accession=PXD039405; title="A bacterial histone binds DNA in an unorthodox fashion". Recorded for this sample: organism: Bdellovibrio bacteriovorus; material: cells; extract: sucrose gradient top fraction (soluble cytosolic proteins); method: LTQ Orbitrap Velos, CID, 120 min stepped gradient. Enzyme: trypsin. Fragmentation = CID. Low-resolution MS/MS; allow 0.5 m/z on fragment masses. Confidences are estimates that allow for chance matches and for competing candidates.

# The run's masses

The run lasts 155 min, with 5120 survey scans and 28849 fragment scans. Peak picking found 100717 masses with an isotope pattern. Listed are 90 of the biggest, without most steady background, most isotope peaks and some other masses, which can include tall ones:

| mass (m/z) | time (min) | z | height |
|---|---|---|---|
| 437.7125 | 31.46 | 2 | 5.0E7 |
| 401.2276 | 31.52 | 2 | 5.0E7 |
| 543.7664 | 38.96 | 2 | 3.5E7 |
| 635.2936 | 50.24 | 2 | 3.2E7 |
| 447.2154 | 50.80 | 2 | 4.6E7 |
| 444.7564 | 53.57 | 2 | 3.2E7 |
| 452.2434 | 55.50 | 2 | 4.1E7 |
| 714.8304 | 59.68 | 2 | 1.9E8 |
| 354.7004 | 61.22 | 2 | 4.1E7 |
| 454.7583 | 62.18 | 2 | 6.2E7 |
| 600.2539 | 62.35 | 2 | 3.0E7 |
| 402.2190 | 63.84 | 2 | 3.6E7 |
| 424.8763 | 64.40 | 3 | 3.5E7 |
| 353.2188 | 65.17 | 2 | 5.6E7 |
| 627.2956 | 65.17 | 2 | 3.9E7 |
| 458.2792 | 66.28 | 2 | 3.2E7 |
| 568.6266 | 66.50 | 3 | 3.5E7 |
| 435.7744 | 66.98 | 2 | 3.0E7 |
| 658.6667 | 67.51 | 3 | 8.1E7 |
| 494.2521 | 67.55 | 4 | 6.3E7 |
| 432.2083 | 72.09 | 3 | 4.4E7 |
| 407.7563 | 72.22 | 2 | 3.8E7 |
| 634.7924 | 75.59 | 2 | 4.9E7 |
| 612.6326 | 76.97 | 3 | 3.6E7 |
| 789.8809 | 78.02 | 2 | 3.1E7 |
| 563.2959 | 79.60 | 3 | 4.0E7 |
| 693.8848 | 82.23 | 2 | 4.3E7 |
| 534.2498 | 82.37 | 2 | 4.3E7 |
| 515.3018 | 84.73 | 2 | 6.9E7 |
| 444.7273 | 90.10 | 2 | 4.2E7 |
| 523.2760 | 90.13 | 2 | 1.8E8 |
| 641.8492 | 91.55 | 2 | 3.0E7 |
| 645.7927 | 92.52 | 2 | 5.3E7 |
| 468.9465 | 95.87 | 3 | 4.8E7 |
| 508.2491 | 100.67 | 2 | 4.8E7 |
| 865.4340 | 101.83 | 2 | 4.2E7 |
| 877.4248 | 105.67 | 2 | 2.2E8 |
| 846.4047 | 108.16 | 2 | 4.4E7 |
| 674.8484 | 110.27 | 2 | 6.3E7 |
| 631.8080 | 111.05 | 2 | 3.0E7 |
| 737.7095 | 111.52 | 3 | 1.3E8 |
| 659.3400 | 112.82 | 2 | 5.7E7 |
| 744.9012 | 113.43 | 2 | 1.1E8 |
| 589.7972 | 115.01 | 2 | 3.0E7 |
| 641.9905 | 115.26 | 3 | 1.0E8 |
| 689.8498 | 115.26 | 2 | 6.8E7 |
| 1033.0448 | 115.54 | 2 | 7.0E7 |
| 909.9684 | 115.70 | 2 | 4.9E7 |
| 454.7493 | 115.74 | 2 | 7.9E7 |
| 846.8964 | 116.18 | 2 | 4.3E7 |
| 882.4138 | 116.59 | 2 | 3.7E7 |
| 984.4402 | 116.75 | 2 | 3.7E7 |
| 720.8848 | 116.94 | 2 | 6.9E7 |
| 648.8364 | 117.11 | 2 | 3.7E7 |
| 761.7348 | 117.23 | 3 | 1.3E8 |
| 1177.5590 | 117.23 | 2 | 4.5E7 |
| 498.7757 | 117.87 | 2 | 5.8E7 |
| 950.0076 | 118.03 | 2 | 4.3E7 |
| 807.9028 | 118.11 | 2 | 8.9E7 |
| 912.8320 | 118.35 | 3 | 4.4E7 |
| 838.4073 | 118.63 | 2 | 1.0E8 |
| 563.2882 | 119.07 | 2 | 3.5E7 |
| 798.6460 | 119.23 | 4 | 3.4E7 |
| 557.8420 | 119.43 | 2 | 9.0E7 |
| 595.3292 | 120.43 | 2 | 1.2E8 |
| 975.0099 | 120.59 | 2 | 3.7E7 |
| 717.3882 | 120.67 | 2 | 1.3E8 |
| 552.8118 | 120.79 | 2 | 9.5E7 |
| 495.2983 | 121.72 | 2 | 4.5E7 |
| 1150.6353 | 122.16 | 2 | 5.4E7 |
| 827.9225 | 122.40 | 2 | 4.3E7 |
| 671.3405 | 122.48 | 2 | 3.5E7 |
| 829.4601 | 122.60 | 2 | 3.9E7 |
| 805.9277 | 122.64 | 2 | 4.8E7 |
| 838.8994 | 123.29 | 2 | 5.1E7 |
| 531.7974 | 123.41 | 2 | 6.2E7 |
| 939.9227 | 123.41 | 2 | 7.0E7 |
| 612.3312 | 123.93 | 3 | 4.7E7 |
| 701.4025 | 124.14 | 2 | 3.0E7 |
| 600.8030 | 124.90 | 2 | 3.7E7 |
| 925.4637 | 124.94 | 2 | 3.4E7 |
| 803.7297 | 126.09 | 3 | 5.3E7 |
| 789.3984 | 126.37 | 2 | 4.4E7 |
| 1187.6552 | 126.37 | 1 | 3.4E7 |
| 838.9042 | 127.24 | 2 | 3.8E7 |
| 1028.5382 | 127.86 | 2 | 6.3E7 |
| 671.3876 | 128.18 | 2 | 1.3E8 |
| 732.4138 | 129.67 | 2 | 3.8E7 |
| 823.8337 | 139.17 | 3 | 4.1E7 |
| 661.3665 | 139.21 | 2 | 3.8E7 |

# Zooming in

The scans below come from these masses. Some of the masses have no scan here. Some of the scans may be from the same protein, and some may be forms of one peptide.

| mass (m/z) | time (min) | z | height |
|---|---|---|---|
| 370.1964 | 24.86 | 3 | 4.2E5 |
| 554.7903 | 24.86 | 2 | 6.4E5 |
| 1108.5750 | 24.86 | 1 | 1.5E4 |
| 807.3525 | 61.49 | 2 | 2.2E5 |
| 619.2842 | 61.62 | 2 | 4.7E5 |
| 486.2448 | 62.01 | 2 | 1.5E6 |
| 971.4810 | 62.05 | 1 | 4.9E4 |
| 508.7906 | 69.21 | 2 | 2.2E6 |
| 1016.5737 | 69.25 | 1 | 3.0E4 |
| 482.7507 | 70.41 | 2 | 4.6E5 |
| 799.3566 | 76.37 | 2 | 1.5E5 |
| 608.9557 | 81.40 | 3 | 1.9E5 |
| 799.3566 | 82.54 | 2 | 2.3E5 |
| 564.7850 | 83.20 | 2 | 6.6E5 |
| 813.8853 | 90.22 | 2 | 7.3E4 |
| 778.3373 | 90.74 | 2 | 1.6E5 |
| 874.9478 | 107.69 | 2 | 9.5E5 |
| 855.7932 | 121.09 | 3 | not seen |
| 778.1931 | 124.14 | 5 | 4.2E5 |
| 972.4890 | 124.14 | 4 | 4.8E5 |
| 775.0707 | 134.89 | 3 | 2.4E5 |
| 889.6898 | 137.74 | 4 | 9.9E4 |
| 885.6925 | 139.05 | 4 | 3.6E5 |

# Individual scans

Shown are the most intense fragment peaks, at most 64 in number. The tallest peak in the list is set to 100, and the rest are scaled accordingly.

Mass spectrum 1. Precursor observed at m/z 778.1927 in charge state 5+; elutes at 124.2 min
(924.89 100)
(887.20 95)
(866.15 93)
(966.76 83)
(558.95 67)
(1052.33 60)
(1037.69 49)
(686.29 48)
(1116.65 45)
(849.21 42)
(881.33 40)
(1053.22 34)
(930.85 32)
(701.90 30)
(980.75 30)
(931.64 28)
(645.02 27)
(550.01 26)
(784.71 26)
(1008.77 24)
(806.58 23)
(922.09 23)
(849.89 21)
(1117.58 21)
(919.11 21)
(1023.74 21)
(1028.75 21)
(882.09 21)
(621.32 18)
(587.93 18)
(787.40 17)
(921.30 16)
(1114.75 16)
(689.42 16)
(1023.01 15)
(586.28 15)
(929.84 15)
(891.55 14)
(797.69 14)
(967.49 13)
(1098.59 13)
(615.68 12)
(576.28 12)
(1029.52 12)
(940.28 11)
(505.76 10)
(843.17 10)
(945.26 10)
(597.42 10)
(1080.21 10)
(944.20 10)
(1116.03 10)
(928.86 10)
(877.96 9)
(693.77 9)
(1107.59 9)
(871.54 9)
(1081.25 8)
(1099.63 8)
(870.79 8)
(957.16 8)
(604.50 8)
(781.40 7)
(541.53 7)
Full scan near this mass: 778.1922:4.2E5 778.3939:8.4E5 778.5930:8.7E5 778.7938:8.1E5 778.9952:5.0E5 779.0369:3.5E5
What it could be:
  HVHAPFEYEEHQAGEVALNSLGELLPQTTIDSINK, probability 0.90
Source protein: 3-isopropylmalate dehydrogenase (leuB, Q6MNJ0)
Annotation:
558.95 y10++
576.28 y5
689.42 y6 or b6
849.21 b23+++
881.33 b15++
887.20 b24+++
891.55 y8
922.09 y17++
924.89 b25+++
930.85 b16++
966.76 b17++
1023.01 b18++
1080.21 b19++
1116.65 y10
1117.58 y10 iso1

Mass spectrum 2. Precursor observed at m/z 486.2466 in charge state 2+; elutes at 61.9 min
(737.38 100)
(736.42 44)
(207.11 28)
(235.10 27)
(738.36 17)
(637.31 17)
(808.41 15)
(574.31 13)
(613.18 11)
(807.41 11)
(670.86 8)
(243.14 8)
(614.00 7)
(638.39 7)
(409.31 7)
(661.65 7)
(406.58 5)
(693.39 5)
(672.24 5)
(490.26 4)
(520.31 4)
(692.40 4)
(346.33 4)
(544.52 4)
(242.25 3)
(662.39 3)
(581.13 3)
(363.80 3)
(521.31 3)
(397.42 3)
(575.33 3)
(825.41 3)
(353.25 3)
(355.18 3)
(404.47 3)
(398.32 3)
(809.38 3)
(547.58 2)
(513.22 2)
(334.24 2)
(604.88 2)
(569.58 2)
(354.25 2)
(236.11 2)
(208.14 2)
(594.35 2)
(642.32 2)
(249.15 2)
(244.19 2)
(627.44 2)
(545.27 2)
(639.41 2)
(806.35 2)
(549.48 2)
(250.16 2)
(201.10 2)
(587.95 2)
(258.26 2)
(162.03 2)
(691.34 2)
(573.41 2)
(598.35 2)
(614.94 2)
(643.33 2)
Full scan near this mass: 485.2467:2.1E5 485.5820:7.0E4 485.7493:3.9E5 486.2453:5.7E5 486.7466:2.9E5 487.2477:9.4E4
What it could be:
  YAYDLAQK, probability 0.99
Source protein: 3-isopropylmalate dehydrogenase (leuB, Q6MNJ0)
Annotation:
207.11 a2
235.10 b2
346.33 y3
513.22 b4
574.31 y5
575.33 y5 iso1
737.38 y6
738.36 y6 iso1
807.41 b7-H2O
808.41 y7
809.38 y7 iso1
825.41 b7

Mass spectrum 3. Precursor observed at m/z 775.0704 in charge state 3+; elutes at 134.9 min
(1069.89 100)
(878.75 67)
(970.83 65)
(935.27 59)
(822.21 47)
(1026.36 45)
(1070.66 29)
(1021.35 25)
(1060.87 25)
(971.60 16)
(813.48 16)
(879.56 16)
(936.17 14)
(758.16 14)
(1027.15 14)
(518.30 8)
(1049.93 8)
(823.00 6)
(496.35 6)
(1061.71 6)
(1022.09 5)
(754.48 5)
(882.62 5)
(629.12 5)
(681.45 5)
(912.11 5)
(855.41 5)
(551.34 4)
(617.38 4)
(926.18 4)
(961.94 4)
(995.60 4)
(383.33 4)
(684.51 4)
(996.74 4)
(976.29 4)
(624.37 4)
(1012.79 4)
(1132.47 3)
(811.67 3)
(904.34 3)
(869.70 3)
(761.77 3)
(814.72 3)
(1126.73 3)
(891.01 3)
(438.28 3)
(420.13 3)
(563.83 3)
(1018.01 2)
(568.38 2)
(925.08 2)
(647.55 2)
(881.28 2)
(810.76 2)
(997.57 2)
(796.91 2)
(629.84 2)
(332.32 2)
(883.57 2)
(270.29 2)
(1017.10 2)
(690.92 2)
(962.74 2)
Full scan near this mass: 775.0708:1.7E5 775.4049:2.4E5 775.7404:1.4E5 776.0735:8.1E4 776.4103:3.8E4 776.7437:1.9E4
What it could be:
  ANPTALLQSAVMMLQHVGENAK, probability 0.99
Source protein: 3-isopropylmalate dehydrogenase (leuB, Q6MNJ0)
Annotation:
332.32 y3
438.28 b5-NH3
518.30 y5
551.34 b6-NH3
568.38 b6
617.38 y6
681.45 b7
754.48 y7
758.16 y14++
822.21 y15++
878.75 y16++
882.62 y8
883.57 y8 iso1
935.27 y17++
970.83 y18++
995.60 y9
1021.35 y19++
1060.87 y20-H2O++
1069.89 y20++

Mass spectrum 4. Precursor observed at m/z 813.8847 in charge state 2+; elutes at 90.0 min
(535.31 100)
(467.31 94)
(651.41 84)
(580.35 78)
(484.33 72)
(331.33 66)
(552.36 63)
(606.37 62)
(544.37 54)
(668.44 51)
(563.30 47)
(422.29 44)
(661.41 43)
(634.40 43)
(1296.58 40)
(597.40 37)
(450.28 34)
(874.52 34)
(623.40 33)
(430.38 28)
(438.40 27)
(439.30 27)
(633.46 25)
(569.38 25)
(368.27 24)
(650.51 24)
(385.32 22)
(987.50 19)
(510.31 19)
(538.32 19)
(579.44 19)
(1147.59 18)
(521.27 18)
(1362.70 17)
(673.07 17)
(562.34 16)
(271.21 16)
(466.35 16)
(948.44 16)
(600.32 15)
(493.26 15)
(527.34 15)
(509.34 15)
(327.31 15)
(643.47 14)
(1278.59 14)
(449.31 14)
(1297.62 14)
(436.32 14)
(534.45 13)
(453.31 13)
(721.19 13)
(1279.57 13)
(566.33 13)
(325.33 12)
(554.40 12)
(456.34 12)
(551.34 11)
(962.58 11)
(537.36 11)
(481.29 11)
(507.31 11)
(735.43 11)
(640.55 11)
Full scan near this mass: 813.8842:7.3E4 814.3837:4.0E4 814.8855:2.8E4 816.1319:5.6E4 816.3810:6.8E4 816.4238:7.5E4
What it could be:
  TYGGTC[Carbamidomethyl]LNVGC[Carbamidomethyl]IPSK, probability 0.90
Source protein: Dihydrolipoyl dehydrogenase (lpdA, Q6MJP0)
Annotation:
331.33 y3
643.47 y6-H2O
661.41 y6
735.43 b7-H2O
874.52 y8
948.44 b9-H2O
987.50 y9
1147.59 y10
1278.59 b12-H2O
1296.58 b12
1297.62 b12 iso1
1362.70 y13

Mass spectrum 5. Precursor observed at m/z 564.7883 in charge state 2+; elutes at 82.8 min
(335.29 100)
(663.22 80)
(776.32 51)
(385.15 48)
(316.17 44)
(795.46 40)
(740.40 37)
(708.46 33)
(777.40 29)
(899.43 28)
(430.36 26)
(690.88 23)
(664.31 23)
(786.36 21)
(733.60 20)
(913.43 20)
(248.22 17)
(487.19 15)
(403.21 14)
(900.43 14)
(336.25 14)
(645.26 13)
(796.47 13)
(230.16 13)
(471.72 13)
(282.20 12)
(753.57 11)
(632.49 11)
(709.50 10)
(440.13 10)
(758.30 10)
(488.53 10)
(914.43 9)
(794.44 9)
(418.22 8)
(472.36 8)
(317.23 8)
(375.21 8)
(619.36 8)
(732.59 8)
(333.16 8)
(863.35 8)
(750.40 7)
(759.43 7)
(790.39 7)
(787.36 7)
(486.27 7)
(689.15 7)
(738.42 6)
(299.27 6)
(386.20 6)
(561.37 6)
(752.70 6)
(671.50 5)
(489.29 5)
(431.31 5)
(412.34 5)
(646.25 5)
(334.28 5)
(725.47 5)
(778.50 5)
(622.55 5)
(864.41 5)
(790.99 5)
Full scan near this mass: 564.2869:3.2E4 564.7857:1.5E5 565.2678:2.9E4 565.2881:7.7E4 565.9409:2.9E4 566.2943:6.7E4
What it could be:
  EGM[Oxidation]SFLLSTK, probability 0.99
Source protein: Dihydrolipoyl dehydrogenase (lpdA, Q6MJP0)
Annotation:
230.16 y2-H2O
248.22 y2
316.17 b3-H2O
335.29 y3
403.21 b4-H2O
430.36 y4-H2O
471.72 y8++
561.37 y5
708.46 y6
709.50 y6 iso1
776.32 b7-H2O
777.40 b7-H2O iso1
794.44 b7
795.46 y7
796.47 y7 iso1
863.35 b8-H2O
864.41 b8-H2O iso1

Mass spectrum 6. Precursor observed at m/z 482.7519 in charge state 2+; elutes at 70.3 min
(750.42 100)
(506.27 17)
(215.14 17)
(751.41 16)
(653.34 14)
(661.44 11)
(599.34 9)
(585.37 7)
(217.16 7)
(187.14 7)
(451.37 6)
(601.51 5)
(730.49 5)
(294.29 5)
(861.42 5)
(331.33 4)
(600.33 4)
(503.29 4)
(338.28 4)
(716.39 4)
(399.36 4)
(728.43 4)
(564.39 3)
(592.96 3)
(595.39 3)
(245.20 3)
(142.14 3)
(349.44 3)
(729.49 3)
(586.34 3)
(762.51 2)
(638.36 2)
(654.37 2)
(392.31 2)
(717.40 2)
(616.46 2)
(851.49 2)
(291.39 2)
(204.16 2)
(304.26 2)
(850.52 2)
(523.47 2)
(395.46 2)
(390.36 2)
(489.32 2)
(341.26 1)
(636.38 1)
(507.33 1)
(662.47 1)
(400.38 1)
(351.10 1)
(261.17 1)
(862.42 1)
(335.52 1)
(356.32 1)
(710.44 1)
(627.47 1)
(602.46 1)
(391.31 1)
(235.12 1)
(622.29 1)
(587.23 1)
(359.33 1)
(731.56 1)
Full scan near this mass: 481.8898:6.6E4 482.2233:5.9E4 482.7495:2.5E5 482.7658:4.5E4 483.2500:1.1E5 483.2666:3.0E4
What it could be:
  ITPFNGMGK, probability 0.99
Source protein: Dihydrolipoyl dehydrogenase (lpdA, Q6MJP0)
Annotation:
215.14 b2
294.29 b3-H2O
392.31 y4
506.27 y5
507.33 y5 iso1
653.34 y6
654.37 y6 iso1
750.42 y7
751.41 y7 iso1

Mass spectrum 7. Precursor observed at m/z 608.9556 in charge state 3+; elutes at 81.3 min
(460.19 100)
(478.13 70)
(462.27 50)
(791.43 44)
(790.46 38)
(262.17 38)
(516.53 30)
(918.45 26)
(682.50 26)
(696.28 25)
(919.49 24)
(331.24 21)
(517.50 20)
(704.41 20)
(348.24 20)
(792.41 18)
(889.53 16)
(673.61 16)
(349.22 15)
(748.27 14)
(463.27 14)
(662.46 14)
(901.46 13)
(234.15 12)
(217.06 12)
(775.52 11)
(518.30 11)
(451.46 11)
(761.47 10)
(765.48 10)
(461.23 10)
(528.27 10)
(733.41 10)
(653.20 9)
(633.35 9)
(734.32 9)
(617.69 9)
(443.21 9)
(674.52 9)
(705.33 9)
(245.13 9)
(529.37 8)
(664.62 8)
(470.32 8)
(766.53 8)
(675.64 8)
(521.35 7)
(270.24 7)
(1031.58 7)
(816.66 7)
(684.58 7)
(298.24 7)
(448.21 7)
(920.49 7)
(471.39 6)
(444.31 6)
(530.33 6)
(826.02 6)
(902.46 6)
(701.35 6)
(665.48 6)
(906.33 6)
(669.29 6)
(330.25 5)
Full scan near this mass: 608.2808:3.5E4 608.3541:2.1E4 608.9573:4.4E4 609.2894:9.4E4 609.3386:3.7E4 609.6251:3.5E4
What it could be:
  LREAYDNGDSIEWTR, probability 0.99
Source protein: Cytochrome c3 (Bd1607, Q6MMM0)
Annotation:
270.24 b2
451.46 b8-H2O++
460.19 b8++
462.27 y3
463.27 y3 iso1
470.32 b4
617.69 b11++
633.35 b5
669.29 y11-H2O++
682.50 b12++
704.41 y5
705.33 y5 iso1
748.27 b6
775.52 b13++
791.43 y6
792.41 y6 iso1
826.02 b14++
901.46 b8-H2O
906.33 y7

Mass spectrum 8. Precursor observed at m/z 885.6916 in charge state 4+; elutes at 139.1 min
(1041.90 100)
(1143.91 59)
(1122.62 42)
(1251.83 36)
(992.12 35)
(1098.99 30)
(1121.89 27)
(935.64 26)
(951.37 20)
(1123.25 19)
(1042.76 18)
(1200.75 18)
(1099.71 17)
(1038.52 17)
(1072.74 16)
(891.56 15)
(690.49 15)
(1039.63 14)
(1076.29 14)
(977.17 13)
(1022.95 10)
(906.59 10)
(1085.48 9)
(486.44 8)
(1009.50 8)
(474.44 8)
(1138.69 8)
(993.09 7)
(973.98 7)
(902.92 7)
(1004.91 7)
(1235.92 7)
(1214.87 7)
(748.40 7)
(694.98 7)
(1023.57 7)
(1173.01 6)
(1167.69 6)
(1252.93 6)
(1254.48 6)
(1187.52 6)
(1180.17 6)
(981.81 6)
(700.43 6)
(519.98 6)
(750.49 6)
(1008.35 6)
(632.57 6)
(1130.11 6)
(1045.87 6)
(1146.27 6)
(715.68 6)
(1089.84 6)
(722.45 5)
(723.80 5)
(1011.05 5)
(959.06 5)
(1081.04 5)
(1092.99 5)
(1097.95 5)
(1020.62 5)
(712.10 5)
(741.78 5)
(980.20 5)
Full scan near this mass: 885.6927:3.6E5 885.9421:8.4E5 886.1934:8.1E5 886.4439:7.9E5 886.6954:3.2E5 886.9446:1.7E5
What it could be:
  ILGAHMVGPSVSELIHEVIVC[Carbamidomethyl]MEFGGSSEDLAR, probability 0.90
Source protein: Dihydrolipoyl dehydrogenase (lpdA, Q6MJP0)
Annotation:
690.49 y6
722.45 b7
891.56 y9
935.64 b18++ or a10
992.12 b19++
1020.62 y10-H2O
1022.95 b29+++
1038.52 y10
1041.90 b20++
1098.99 b31+++
1121.89 b21++
1122.62 b32+++ or y20-H2O++
1167.69 y11
1251.83 b23++

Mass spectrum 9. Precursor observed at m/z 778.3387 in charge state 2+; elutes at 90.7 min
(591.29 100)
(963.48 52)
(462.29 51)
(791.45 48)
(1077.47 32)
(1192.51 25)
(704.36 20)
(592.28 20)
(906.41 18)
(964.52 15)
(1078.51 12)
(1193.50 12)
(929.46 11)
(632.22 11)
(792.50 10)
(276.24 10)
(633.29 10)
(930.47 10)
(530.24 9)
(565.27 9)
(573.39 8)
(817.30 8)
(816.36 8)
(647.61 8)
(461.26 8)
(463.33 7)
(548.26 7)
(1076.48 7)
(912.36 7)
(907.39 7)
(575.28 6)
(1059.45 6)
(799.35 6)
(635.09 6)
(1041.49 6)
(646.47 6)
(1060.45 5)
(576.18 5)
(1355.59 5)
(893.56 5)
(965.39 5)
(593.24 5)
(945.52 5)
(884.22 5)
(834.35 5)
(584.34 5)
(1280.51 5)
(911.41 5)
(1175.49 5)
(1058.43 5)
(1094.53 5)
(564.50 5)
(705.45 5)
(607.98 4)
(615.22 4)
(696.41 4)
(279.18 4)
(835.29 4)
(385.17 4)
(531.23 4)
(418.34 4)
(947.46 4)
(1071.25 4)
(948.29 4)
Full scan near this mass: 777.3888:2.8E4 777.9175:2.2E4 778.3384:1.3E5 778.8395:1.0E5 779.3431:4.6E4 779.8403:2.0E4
Relative to scan 7, the neutral mass is about 269.18 Da lighter. Shared peaks include that scan's y3, y5, y6 and y7.
What it could be:
  EAYDNGDSIEWTR, probability 0.99
Source protein: Cytochrome c3 (Bd1607, Q6MMM0)
Annotation:
276.24 y2
461.26 b4-H2O
462.29 y3
463.33 y3 iso1
530.24 y9-H2O++
565.27 a5
575.28 b5-H2O
591.29 y4
592.28 y4 iso1
593.24 b5
632.22 b6-H2O
704.36 y5
705.45 y5 iso1
791.45 y6
792.50 y6 iso1
834.35 b8-H2O
906.41 y7
907.39 y7 iso1
945.52 y8-H2O
947.46 b9-H2O
963.48 y8
964.52 y8 iso1
965.39 b9
1059.45 y9-H2O
1076.48 b10-H2O
1077.47 y9
1078.51 y9 iso1
1094.53 b10
1175.49 y10-NH3
1192.51 y10
1193.50 y10 iso1
1280.51 b11
1355.59 y11

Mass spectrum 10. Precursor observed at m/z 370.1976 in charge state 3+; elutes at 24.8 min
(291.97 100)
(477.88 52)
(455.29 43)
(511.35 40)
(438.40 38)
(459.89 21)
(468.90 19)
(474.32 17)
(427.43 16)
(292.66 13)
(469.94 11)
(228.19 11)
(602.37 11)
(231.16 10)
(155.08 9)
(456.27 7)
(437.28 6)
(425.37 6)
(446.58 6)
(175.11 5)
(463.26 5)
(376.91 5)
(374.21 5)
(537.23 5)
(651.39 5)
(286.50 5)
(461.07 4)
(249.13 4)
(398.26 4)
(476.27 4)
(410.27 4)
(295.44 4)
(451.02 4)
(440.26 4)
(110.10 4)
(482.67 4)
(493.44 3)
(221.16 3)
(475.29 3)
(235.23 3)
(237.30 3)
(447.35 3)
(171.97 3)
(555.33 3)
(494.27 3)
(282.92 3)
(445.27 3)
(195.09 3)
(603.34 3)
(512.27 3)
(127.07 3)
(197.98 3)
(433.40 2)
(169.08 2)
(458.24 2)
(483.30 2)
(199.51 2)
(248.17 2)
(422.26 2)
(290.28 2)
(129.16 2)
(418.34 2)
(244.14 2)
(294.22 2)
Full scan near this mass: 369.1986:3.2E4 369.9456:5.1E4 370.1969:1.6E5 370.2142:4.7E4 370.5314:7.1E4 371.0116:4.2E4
What it could be:
  GPTTTPVGGGHK, probability 0.99
Source protein: 3-isopropylmalate dehydrogenase (leuB, Q6MNJ0)
Annotation:
110.10 Imm-H
155.08 b2
228.19 a3 or y5++
398.26 y4
427.43 y9++
455.29 y5
456.27 y5 iso1
458.24 b5
468.90 y10-H2O++
477.88 y10++
555.33 b6
651.39 y7

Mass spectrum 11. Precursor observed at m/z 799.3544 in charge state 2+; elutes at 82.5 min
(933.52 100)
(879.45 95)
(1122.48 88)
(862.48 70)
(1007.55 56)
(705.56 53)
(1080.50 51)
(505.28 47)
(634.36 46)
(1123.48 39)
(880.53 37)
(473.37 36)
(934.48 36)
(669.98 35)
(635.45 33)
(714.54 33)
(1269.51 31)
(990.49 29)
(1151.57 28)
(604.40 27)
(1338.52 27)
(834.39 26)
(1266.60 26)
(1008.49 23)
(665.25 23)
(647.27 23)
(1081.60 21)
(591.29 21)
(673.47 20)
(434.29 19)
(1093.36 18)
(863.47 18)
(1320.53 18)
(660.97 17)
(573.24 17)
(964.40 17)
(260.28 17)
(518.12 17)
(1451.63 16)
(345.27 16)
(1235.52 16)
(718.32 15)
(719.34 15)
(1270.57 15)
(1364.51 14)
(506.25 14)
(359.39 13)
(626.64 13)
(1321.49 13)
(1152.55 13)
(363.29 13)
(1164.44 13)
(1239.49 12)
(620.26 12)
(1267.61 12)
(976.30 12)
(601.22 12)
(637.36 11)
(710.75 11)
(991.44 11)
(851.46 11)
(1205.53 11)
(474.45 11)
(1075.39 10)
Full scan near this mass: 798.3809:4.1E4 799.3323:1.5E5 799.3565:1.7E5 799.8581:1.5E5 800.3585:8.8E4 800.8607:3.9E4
What it could be:
  LGGTM[Oxidation]DQDC[Carbamidomethyl]MNVLK, probability 0.99
Source protein: Dihydrolipoyl dehydrogenase (lpdA, Q6MJP0)
Annotation:
260.28 y2
359.39 y3
473.37 y4
474.45 y4 iso1
573.24 b6-H2O
591.29 b6
604.40 y5
714.54 y12++
834.39 b8
879.45 y7
880.53 y7 iso1
976.30 b9-H2O
990.49 y8-NH3
991.44 y8-NH3 iso1
1007.55 y8
1008.49 y8 iso1
1122.48 y9
1123.48 y9 iso1
1239.49 b11
1269.51 y10
1270.57 y10 iso1
1320.53 b12-H2O
1338.52 b12
1451.63 b13

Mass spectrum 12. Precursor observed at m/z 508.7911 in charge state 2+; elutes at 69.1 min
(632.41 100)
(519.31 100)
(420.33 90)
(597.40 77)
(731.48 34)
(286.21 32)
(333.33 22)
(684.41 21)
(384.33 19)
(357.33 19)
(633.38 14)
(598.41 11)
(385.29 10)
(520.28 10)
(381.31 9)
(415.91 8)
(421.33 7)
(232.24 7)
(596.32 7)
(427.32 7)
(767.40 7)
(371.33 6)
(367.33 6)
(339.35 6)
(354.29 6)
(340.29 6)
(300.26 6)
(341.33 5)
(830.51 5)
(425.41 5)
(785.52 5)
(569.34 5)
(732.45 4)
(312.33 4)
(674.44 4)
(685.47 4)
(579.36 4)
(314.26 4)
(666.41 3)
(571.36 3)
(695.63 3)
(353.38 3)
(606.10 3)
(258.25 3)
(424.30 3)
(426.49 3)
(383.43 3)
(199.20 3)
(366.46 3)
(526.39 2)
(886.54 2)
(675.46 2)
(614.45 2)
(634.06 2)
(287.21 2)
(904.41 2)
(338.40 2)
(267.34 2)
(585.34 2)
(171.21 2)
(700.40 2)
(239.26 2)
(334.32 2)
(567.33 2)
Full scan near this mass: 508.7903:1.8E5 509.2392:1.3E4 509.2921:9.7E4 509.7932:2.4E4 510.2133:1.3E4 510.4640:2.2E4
What it could be:
  ADVVLVSTGR, probability 0.99
Source protein: Dihydrolipoyl dehydrogenase (lpdA, Q6MJP0)
Annotation:
232.24 y2
258.25 a3
286.21 b3
333.33 y3
357.33 a4 or y7-H2O++
367.33 b4-H2O
385.29 b4
415.91 y8++
420.33 y4
421.33 y4 iso1
519.31 y5
520.28 y5 iso1
579.36 b6-H2O
597.40 b6
598.41 b6 iso1
614.45 y6-H2O
632.41 y6
633.38 y6 iso1
666.41 b7-H2O
684.41 b7
685.47 b7 iso1
731.48 y7
732.45 y7 iso1
767.40 b8-H2O
785.52 b8
830.51 y8

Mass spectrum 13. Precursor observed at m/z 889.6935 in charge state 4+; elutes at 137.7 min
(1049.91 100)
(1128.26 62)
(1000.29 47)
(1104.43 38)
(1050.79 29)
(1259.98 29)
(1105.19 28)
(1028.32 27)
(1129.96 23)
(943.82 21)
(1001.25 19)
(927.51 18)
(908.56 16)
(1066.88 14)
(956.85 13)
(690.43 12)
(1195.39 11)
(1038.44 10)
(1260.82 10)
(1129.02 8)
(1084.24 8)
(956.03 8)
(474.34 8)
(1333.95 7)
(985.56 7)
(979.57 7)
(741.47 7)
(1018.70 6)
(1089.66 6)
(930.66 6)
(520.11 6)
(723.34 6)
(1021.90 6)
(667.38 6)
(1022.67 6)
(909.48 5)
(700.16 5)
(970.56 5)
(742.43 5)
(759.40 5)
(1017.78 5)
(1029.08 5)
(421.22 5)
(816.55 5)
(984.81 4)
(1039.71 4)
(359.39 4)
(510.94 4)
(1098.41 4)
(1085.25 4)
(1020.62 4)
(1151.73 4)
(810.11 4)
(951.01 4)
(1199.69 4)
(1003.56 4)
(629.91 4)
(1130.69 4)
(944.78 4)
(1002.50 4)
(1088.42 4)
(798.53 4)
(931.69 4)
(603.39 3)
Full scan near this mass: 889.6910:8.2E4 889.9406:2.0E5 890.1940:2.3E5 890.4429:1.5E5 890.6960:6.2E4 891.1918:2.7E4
Compared with scan 8, this peptide measures about 16.01 Da heavier. Recurring here: scan 8's y6 and y10. Shifted by that mass, divided by the ion's charge: scan 8's b19++ to 1000.29, b20++ to 1049.91, b21++ to 1129.96, b23++ to 1259.98, b29+++ to 1028.32.
What it could be:
  ILGAHM[Oxidation]VGPSVSELIHEVIVC[Carbamidomethyl]MEFGGSSEDLAR, probability 0.99
Source protein: Dihydrolipoyl dehydrogenase (lpdA, Q6MJP0)
Annotation:
359.39 y3
603.39 y5
690.43 y6
759.40 y7-H2O
908.56 b25+++
927.51 b26+++
943.82 b18++
979.57 b10
1000.29 b19++
1018.70 y18++
1020.62 y10-H2O
1028.32 b29+++
1038.44 y10
1049.91 b20++
1066.88 b30+++ or y19-NH3++
1104.43 b31+++
1128.26 b32+++
1129.96 b21++
1195.39 b22++
1259.98 b23++

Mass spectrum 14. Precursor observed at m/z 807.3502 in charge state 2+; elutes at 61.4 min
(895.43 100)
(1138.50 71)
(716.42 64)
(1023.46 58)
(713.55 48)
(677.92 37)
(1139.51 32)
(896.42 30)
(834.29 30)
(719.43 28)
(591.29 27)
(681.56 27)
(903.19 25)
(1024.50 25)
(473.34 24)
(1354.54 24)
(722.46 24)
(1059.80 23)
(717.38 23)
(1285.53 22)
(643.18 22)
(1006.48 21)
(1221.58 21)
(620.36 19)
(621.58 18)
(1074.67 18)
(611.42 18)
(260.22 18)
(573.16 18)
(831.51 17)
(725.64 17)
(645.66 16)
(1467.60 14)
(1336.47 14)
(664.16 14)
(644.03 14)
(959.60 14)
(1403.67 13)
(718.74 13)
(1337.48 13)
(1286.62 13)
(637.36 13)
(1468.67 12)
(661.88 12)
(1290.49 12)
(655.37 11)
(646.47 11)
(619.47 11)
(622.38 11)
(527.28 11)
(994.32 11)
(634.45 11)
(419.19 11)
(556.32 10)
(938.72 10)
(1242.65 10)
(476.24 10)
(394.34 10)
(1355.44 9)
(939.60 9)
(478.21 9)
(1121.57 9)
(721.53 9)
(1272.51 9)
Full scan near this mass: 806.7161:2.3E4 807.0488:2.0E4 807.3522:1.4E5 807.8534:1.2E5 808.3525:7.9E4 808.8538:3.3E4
Compared with scan 11, the neutral mass is about 15.99 Da heavier. Recurring here: that scan's b6, b8, y2 and y4. Moved by the same mass: that scan's b12 to 1354.54, b13 to 1467.60, y5 to 620.36, y7 to 895.43, y8 to 1023.46.
What it could be:
  LGGTM[Oxidation]DQDC[Carbamidomethyl]M[Oxidation]NVLK, probability 0.99
Source protein: Dihydrolipoyl dehydrogenase (lpdA, Q6MJP0)
Annotation:
260.22 y2
473.34 y4
476.24 b5
573.16 b6-H2O
591.29 b6
620.36 y5
713.55 y12-H2O++
719.43 b7
722.46 y12++
834.29 b8
895.43 y7
896.42 y7 iso1
994.32 b9
1006.48 y8-NH3
1023.46 y8
1024.50 y8 iso1
1138.50 y9
1139.51 y9 iso1
1285.53 y10
1286.62 y10 iso1
1336.47 b12-H2O
1354.54 b12
1355.44 b12 iso1
1467.60 b13
1468.67 b13 iso1

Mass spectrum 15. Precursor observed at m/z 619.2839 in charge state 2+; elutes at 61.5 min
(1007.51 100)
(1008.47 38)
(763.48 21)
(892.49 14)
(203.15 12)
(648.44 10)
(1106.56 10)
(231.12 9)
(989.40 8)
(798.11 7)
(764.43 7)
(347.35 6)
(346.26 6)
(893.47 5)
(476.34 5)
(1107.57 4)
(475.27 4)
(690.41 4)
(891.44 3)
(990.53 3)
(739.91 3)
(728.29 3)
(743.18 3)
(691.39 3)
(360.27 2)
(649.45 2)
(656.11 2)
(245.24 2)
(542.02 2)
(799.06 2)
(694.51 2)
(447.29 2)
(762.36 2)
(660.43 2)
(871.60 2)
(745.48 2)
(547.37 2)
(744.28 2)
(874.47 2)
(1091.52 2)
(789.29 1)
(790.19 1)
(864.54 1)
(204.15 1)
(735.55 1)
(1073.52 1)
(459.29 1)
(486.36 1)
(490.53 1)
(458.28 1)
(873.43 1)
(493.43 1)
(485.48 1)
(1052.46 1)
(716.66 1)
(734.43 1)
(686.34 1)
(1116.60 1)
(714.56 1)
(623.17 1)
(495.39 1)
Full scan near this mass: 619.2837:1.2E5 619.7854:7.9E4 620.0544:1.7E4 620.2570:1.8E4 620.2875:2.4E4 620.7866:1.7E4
What it could be:
  MVDEDTAESIK, probability 0.99
Source protein: 3-isopropylmalate dehydrogenase (leuB, Q6MNJ0)
Annotation:
203.15 a2
231.12 b2
346.26 b3
347.35 y3
475.27 b4
476.34 y4
648.44 y6
649.45 y6 iso1
691.39 b6
763.48 y7
764.43 y7 iso1
891.44 b8
892.49 y8
893.47 y8 iso1
1007.51 y9
1008.47 y9 iso1
1106.56 y10
1107.57 y10 iso1

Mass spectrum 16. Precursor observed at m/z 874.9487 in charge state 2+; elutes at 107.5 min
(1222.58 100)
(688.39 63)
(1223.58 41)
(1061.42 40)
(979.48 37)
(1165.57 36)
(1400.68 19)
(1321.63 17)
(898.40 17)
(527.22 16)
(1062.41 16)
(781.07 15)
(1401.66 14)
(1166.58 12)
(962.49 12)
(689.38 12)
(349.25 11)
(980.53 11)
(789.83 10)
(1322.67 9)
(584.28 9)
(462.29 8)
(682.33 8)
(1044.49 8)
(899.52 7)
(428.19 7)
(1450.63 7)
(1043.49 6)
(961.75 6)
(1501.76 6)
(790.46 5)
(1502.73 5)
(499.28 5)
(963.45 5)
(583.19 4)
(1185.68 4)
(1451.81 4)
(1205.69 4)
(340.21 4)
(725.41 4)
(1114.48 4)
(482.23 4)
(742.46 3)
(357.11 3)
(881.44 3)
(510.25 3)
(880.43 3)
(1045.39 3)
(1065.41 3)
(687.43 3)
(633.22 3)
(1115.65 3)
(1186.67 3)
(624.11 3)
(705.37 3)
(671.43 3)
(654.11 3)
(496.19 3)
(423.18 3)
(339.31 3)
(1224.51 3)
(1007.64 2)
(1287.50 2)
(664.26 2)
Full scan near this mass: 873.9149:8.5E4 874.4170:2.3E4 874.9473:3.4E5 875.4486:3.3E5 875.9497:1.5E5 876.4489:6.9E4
What it could be:
  VAQEVGWQYPEITTK, probability 0.99
Source protein: 3-isopropylmalate dehydrogenase (leuB, Q6MNJ0)
Annotation:
349.25 y3
428.19 b4
462.29 y4
499.28 a5
510.25 b5-NH3
527.22 b5
583.19 y9++
584.28 b6
671.43 y6-NH3
688.39 y6
689.38 y6 iso1
781.07 y13-H2O++
789.83 y13++
880.43 b8-H2O
881.44 b8-NH3
898.40 b8
899.52 b8 iso1
962.49 y8-NH3
963.45 y8-NH3 iso1
979.48 y8
980.53 y8 iso1
1043.49 b9-H2O
1044.49 b9-NH3
1045.39 b9-NH3 iso1
1061.42 b9
1062.41 b9 iso1
1165.57 y9
1166.58 y9 iso1
1222.58 y10
1223.58 y10 iso1
1287.50 b11
1321.63 y11
1322.67 y11 iso1
1400.68 b12
1401.66 b12 iso1
1450.63 y12
1451.81 y12 iso1
1501.76 b13
1502.73 b13 iso1

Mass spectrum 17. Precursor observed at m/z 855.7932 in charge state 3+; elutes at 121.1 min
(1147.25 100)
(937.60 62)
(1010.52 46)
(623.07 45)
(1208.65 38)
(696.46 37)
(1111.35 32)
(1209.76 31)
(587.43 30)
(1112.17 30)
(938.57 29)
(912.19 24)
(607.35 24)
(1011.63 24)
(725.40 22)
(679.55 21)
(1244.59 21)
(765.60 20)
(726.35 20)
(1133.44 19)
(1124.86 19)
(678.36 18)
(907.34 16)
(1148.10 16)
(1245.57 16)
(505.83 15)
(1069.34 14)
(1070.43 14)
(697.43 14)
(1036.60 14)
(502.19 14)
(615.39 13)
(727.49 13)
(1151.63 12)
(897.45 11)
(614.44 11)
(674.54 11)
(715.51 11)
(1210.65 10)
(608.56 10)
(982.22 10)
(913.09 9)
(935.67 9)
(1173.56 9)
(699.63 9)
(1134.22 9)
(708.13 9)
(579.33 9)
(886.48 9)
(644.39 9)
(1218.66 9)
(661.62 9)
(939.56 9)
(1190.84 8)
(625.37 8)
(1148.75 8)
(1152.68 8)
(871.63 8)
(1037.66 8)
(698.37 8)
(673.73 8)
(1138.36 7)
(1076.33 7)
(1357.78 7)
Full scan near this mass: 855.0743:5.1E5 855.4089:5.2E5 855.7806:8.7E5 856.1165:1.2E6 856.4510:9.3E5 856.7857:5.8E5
What it could be:
  HYQTNVPGIYAIGDVIAGPMLAHK, probability 0.90
Source protein: Dihydrolipoyl dehydrogenase (lpdA, Q6MJP0)
Annotation:
505.83 b9++
587.43 b10++
623.07 b11++
644.39 b5
661.62 y13++
678.36 y6-H2O
679.55 b12++ or y20+++
696.46 y6
697.43 y6 iso1
708.13 b13++
765.60 b14++
871.63 b16++
897.45 b8
912.19 y18++
935.67 b18++
937.60 y9
938.57 y9 iso1
1010.52 b9
1011.63 b9 iso1
1036.60 y10
1037.66 y10 iso1
1069.34 y21++
1151.63 y11
1152.68 y11 iso1
1173.56 b10
1208.65 y12
1209.76 y12 iso1
1244.59 b11
1245.57 b11 iso1
1357.78 b12

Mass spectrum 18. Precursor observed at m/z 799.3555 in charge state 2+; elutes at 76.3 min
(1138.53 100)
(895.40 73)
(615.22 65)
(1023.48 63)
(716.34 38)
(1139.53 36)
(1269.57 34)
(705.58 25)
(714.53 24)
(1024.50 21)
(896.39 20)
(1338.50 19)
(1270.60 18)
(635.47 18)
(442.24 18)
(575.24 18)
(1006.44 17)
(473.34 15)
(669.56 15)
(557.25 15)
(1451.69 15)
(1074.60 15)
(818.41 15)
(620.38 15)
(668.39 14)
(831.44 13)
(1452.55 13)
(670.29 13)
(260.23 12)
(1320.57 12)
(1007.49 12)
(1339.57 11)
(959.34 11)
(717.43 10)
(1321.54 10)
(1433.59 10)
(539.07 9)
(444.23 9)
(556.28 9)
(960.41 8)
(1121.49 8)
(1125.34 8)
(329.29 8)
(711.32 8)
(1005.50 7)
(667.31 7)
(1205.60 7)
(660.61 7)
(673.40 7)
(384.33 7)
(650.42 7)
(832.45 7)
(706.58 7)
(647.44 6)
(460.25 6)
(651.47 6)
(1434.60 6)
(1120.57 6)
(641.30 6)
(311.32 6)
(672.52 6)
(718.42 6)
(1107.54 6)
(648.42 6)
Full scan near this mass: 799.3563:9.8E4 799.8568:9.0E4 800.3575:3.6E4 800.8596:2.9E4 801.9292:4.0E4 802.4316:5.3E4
The same precursor as scan 11, but 6 min earlier. A modification may sit on another residue here, which would move the fragments between the two sites. Shared peaks include scan 11's b12, b13, y2, y4, y10 and y12++.
What it could be:
  LGGTMDQDC[Carbamidomethyl]M[Oxidation]NVLK, probability 0.99
Source protein: Dihydrolipoyl dehydrogenase (lpdA, Q6MJP0)
Annotation:
260.23 y2
311.32 b4-H2O
329.29 b4
442.24 b5-H2O
460.25 b5
473.34 y4
557.25 b6-H2O
575.24 b6
620.38 y5
635.47 y10++
714.53 y12++
818.41 b8
895.40 y7
896.39 y7 iso1
1005.50 y8-H2O
1006.44 y8-NH3
1007.49 y8-NH3 iso1
1023.48 y8
1024.50 y8 iso1
1107.54 b10-H2O
1120.57 y9-H2O
1121.49 y9-NH3
1125.34 b10
1138.53 y9
1139.53 y9 iso1
1269.57 y10
1270.60 y10 iso1
1320.57 b12-H2O
1338.50 b12
1339.57 b12 iso1
1433.59 b13-H2O
1451.69 b13
1452.55 b13 iso1

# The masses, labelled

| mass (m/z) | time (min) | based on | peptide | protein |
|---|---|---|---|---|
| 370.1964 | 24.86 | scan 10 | GPTTTPVGGGHK | leuB |
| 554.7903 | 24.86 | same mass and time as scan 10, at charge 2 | GPTTTPVGGGHK | leuB |
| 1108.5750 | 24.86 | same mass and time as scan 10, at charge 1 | GPTTTPVGGGHK | leuB |
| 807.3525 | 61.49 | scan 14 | LGGTM[Oxidation]DQDC[Carbamidomethyl]M[Oxidation]NVLK | lpdA |
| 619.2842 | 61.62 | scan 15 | MVDEDTAESIK | leuB |
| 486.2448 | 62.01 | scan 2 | YAYDLAQK | leuB |
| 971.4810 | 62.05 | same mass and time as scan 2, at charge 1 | YAYDLAQK | leuB |
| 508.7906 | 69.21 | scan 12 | ADVVLVSTGR | lpdA |
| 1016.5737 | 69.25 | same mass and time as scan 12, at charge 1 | ADVVLVSTGR | lpdA |
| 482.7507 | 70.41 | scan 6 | ITPFNGMGK | lpdA |
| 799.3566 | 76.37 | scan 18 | LGGTMDQDC[Carbamidomethyl]M[Oxidation]NVLK | lpdA |
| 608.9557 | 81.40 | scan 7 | LREAYDNGDSIEWTR | Cytochrome c3 (Q6MMM0) |
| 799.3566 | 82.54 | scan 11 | LGGTM[Oxidation]DQDC[Carbamidomethyl]MNVLK | lpdA |
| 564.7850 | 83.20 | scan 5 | EGM[Oxidation]SFLLSTK | lpdA |
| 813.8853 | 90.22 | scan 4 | TYGGTC[Carbamidomethyl]LNVGC[Carbamidomethyl]IPSK | lpdA |
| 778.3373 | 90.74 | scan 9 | EAYDNGDSIEWTR | Cytochrome c3 (Q6MMM0) |
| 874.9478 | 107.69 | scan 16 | VAQEVGWQYPEITTK | leuB |
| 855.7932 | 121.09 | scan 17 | HYQTNVPGIYAIGDVIAGPMLAHK | lpdA |
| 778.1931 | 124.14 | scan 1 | HVHAPFEYEEHQAGEVALNSLGELLPQTTIDSINK | leuB |
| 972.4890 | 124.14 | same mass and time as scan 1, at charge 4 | HVHAPFEYEEHQAGEVALNSLGELLPQTTIDSINK | leuB |
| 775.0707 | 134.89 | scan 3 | ANPTALLQSAVMMLQHVGENAK | leuB |
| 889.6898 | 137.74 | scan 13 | ILGAHM[Oxidation]VGPSVSELIHEVIVC[Carbamidomethyl]MEFGGSSEDLAR | lpdA |
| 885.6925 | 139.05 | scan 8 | ILGAHMVGPSVSELIHEVIVC[Carbamidomethyl]MEFGGSSEDLAR | lpdA |

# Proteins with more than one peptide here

- Scans 1, 2, 3, 10, 15 and 16: 6 peptides of 3-isopropylmalate dehydrogenase (leuB, Q6MNJ0). These scans cover residues 26-60, 67-78, 129-139, 152-159, 184-198 and 271-292 of its 333 residues.
- Scans 4, 5, 6, 8, 11, 12, 13, 14, 17 and 18: 7 peptides of Dihydrolipoyl dehydrogenase (lpdA, Q6MJP0). These scans cover residues 39-53, 110-118, 211-224, 230-239, 267-276, 303-326 and 411-443 of its 469 residues.
- Scans 7 and 9: 2 peptides of Cytochrome c3 (Bd1607, Q6MMM0). These scans cover residues 101-115 of its 181 residues.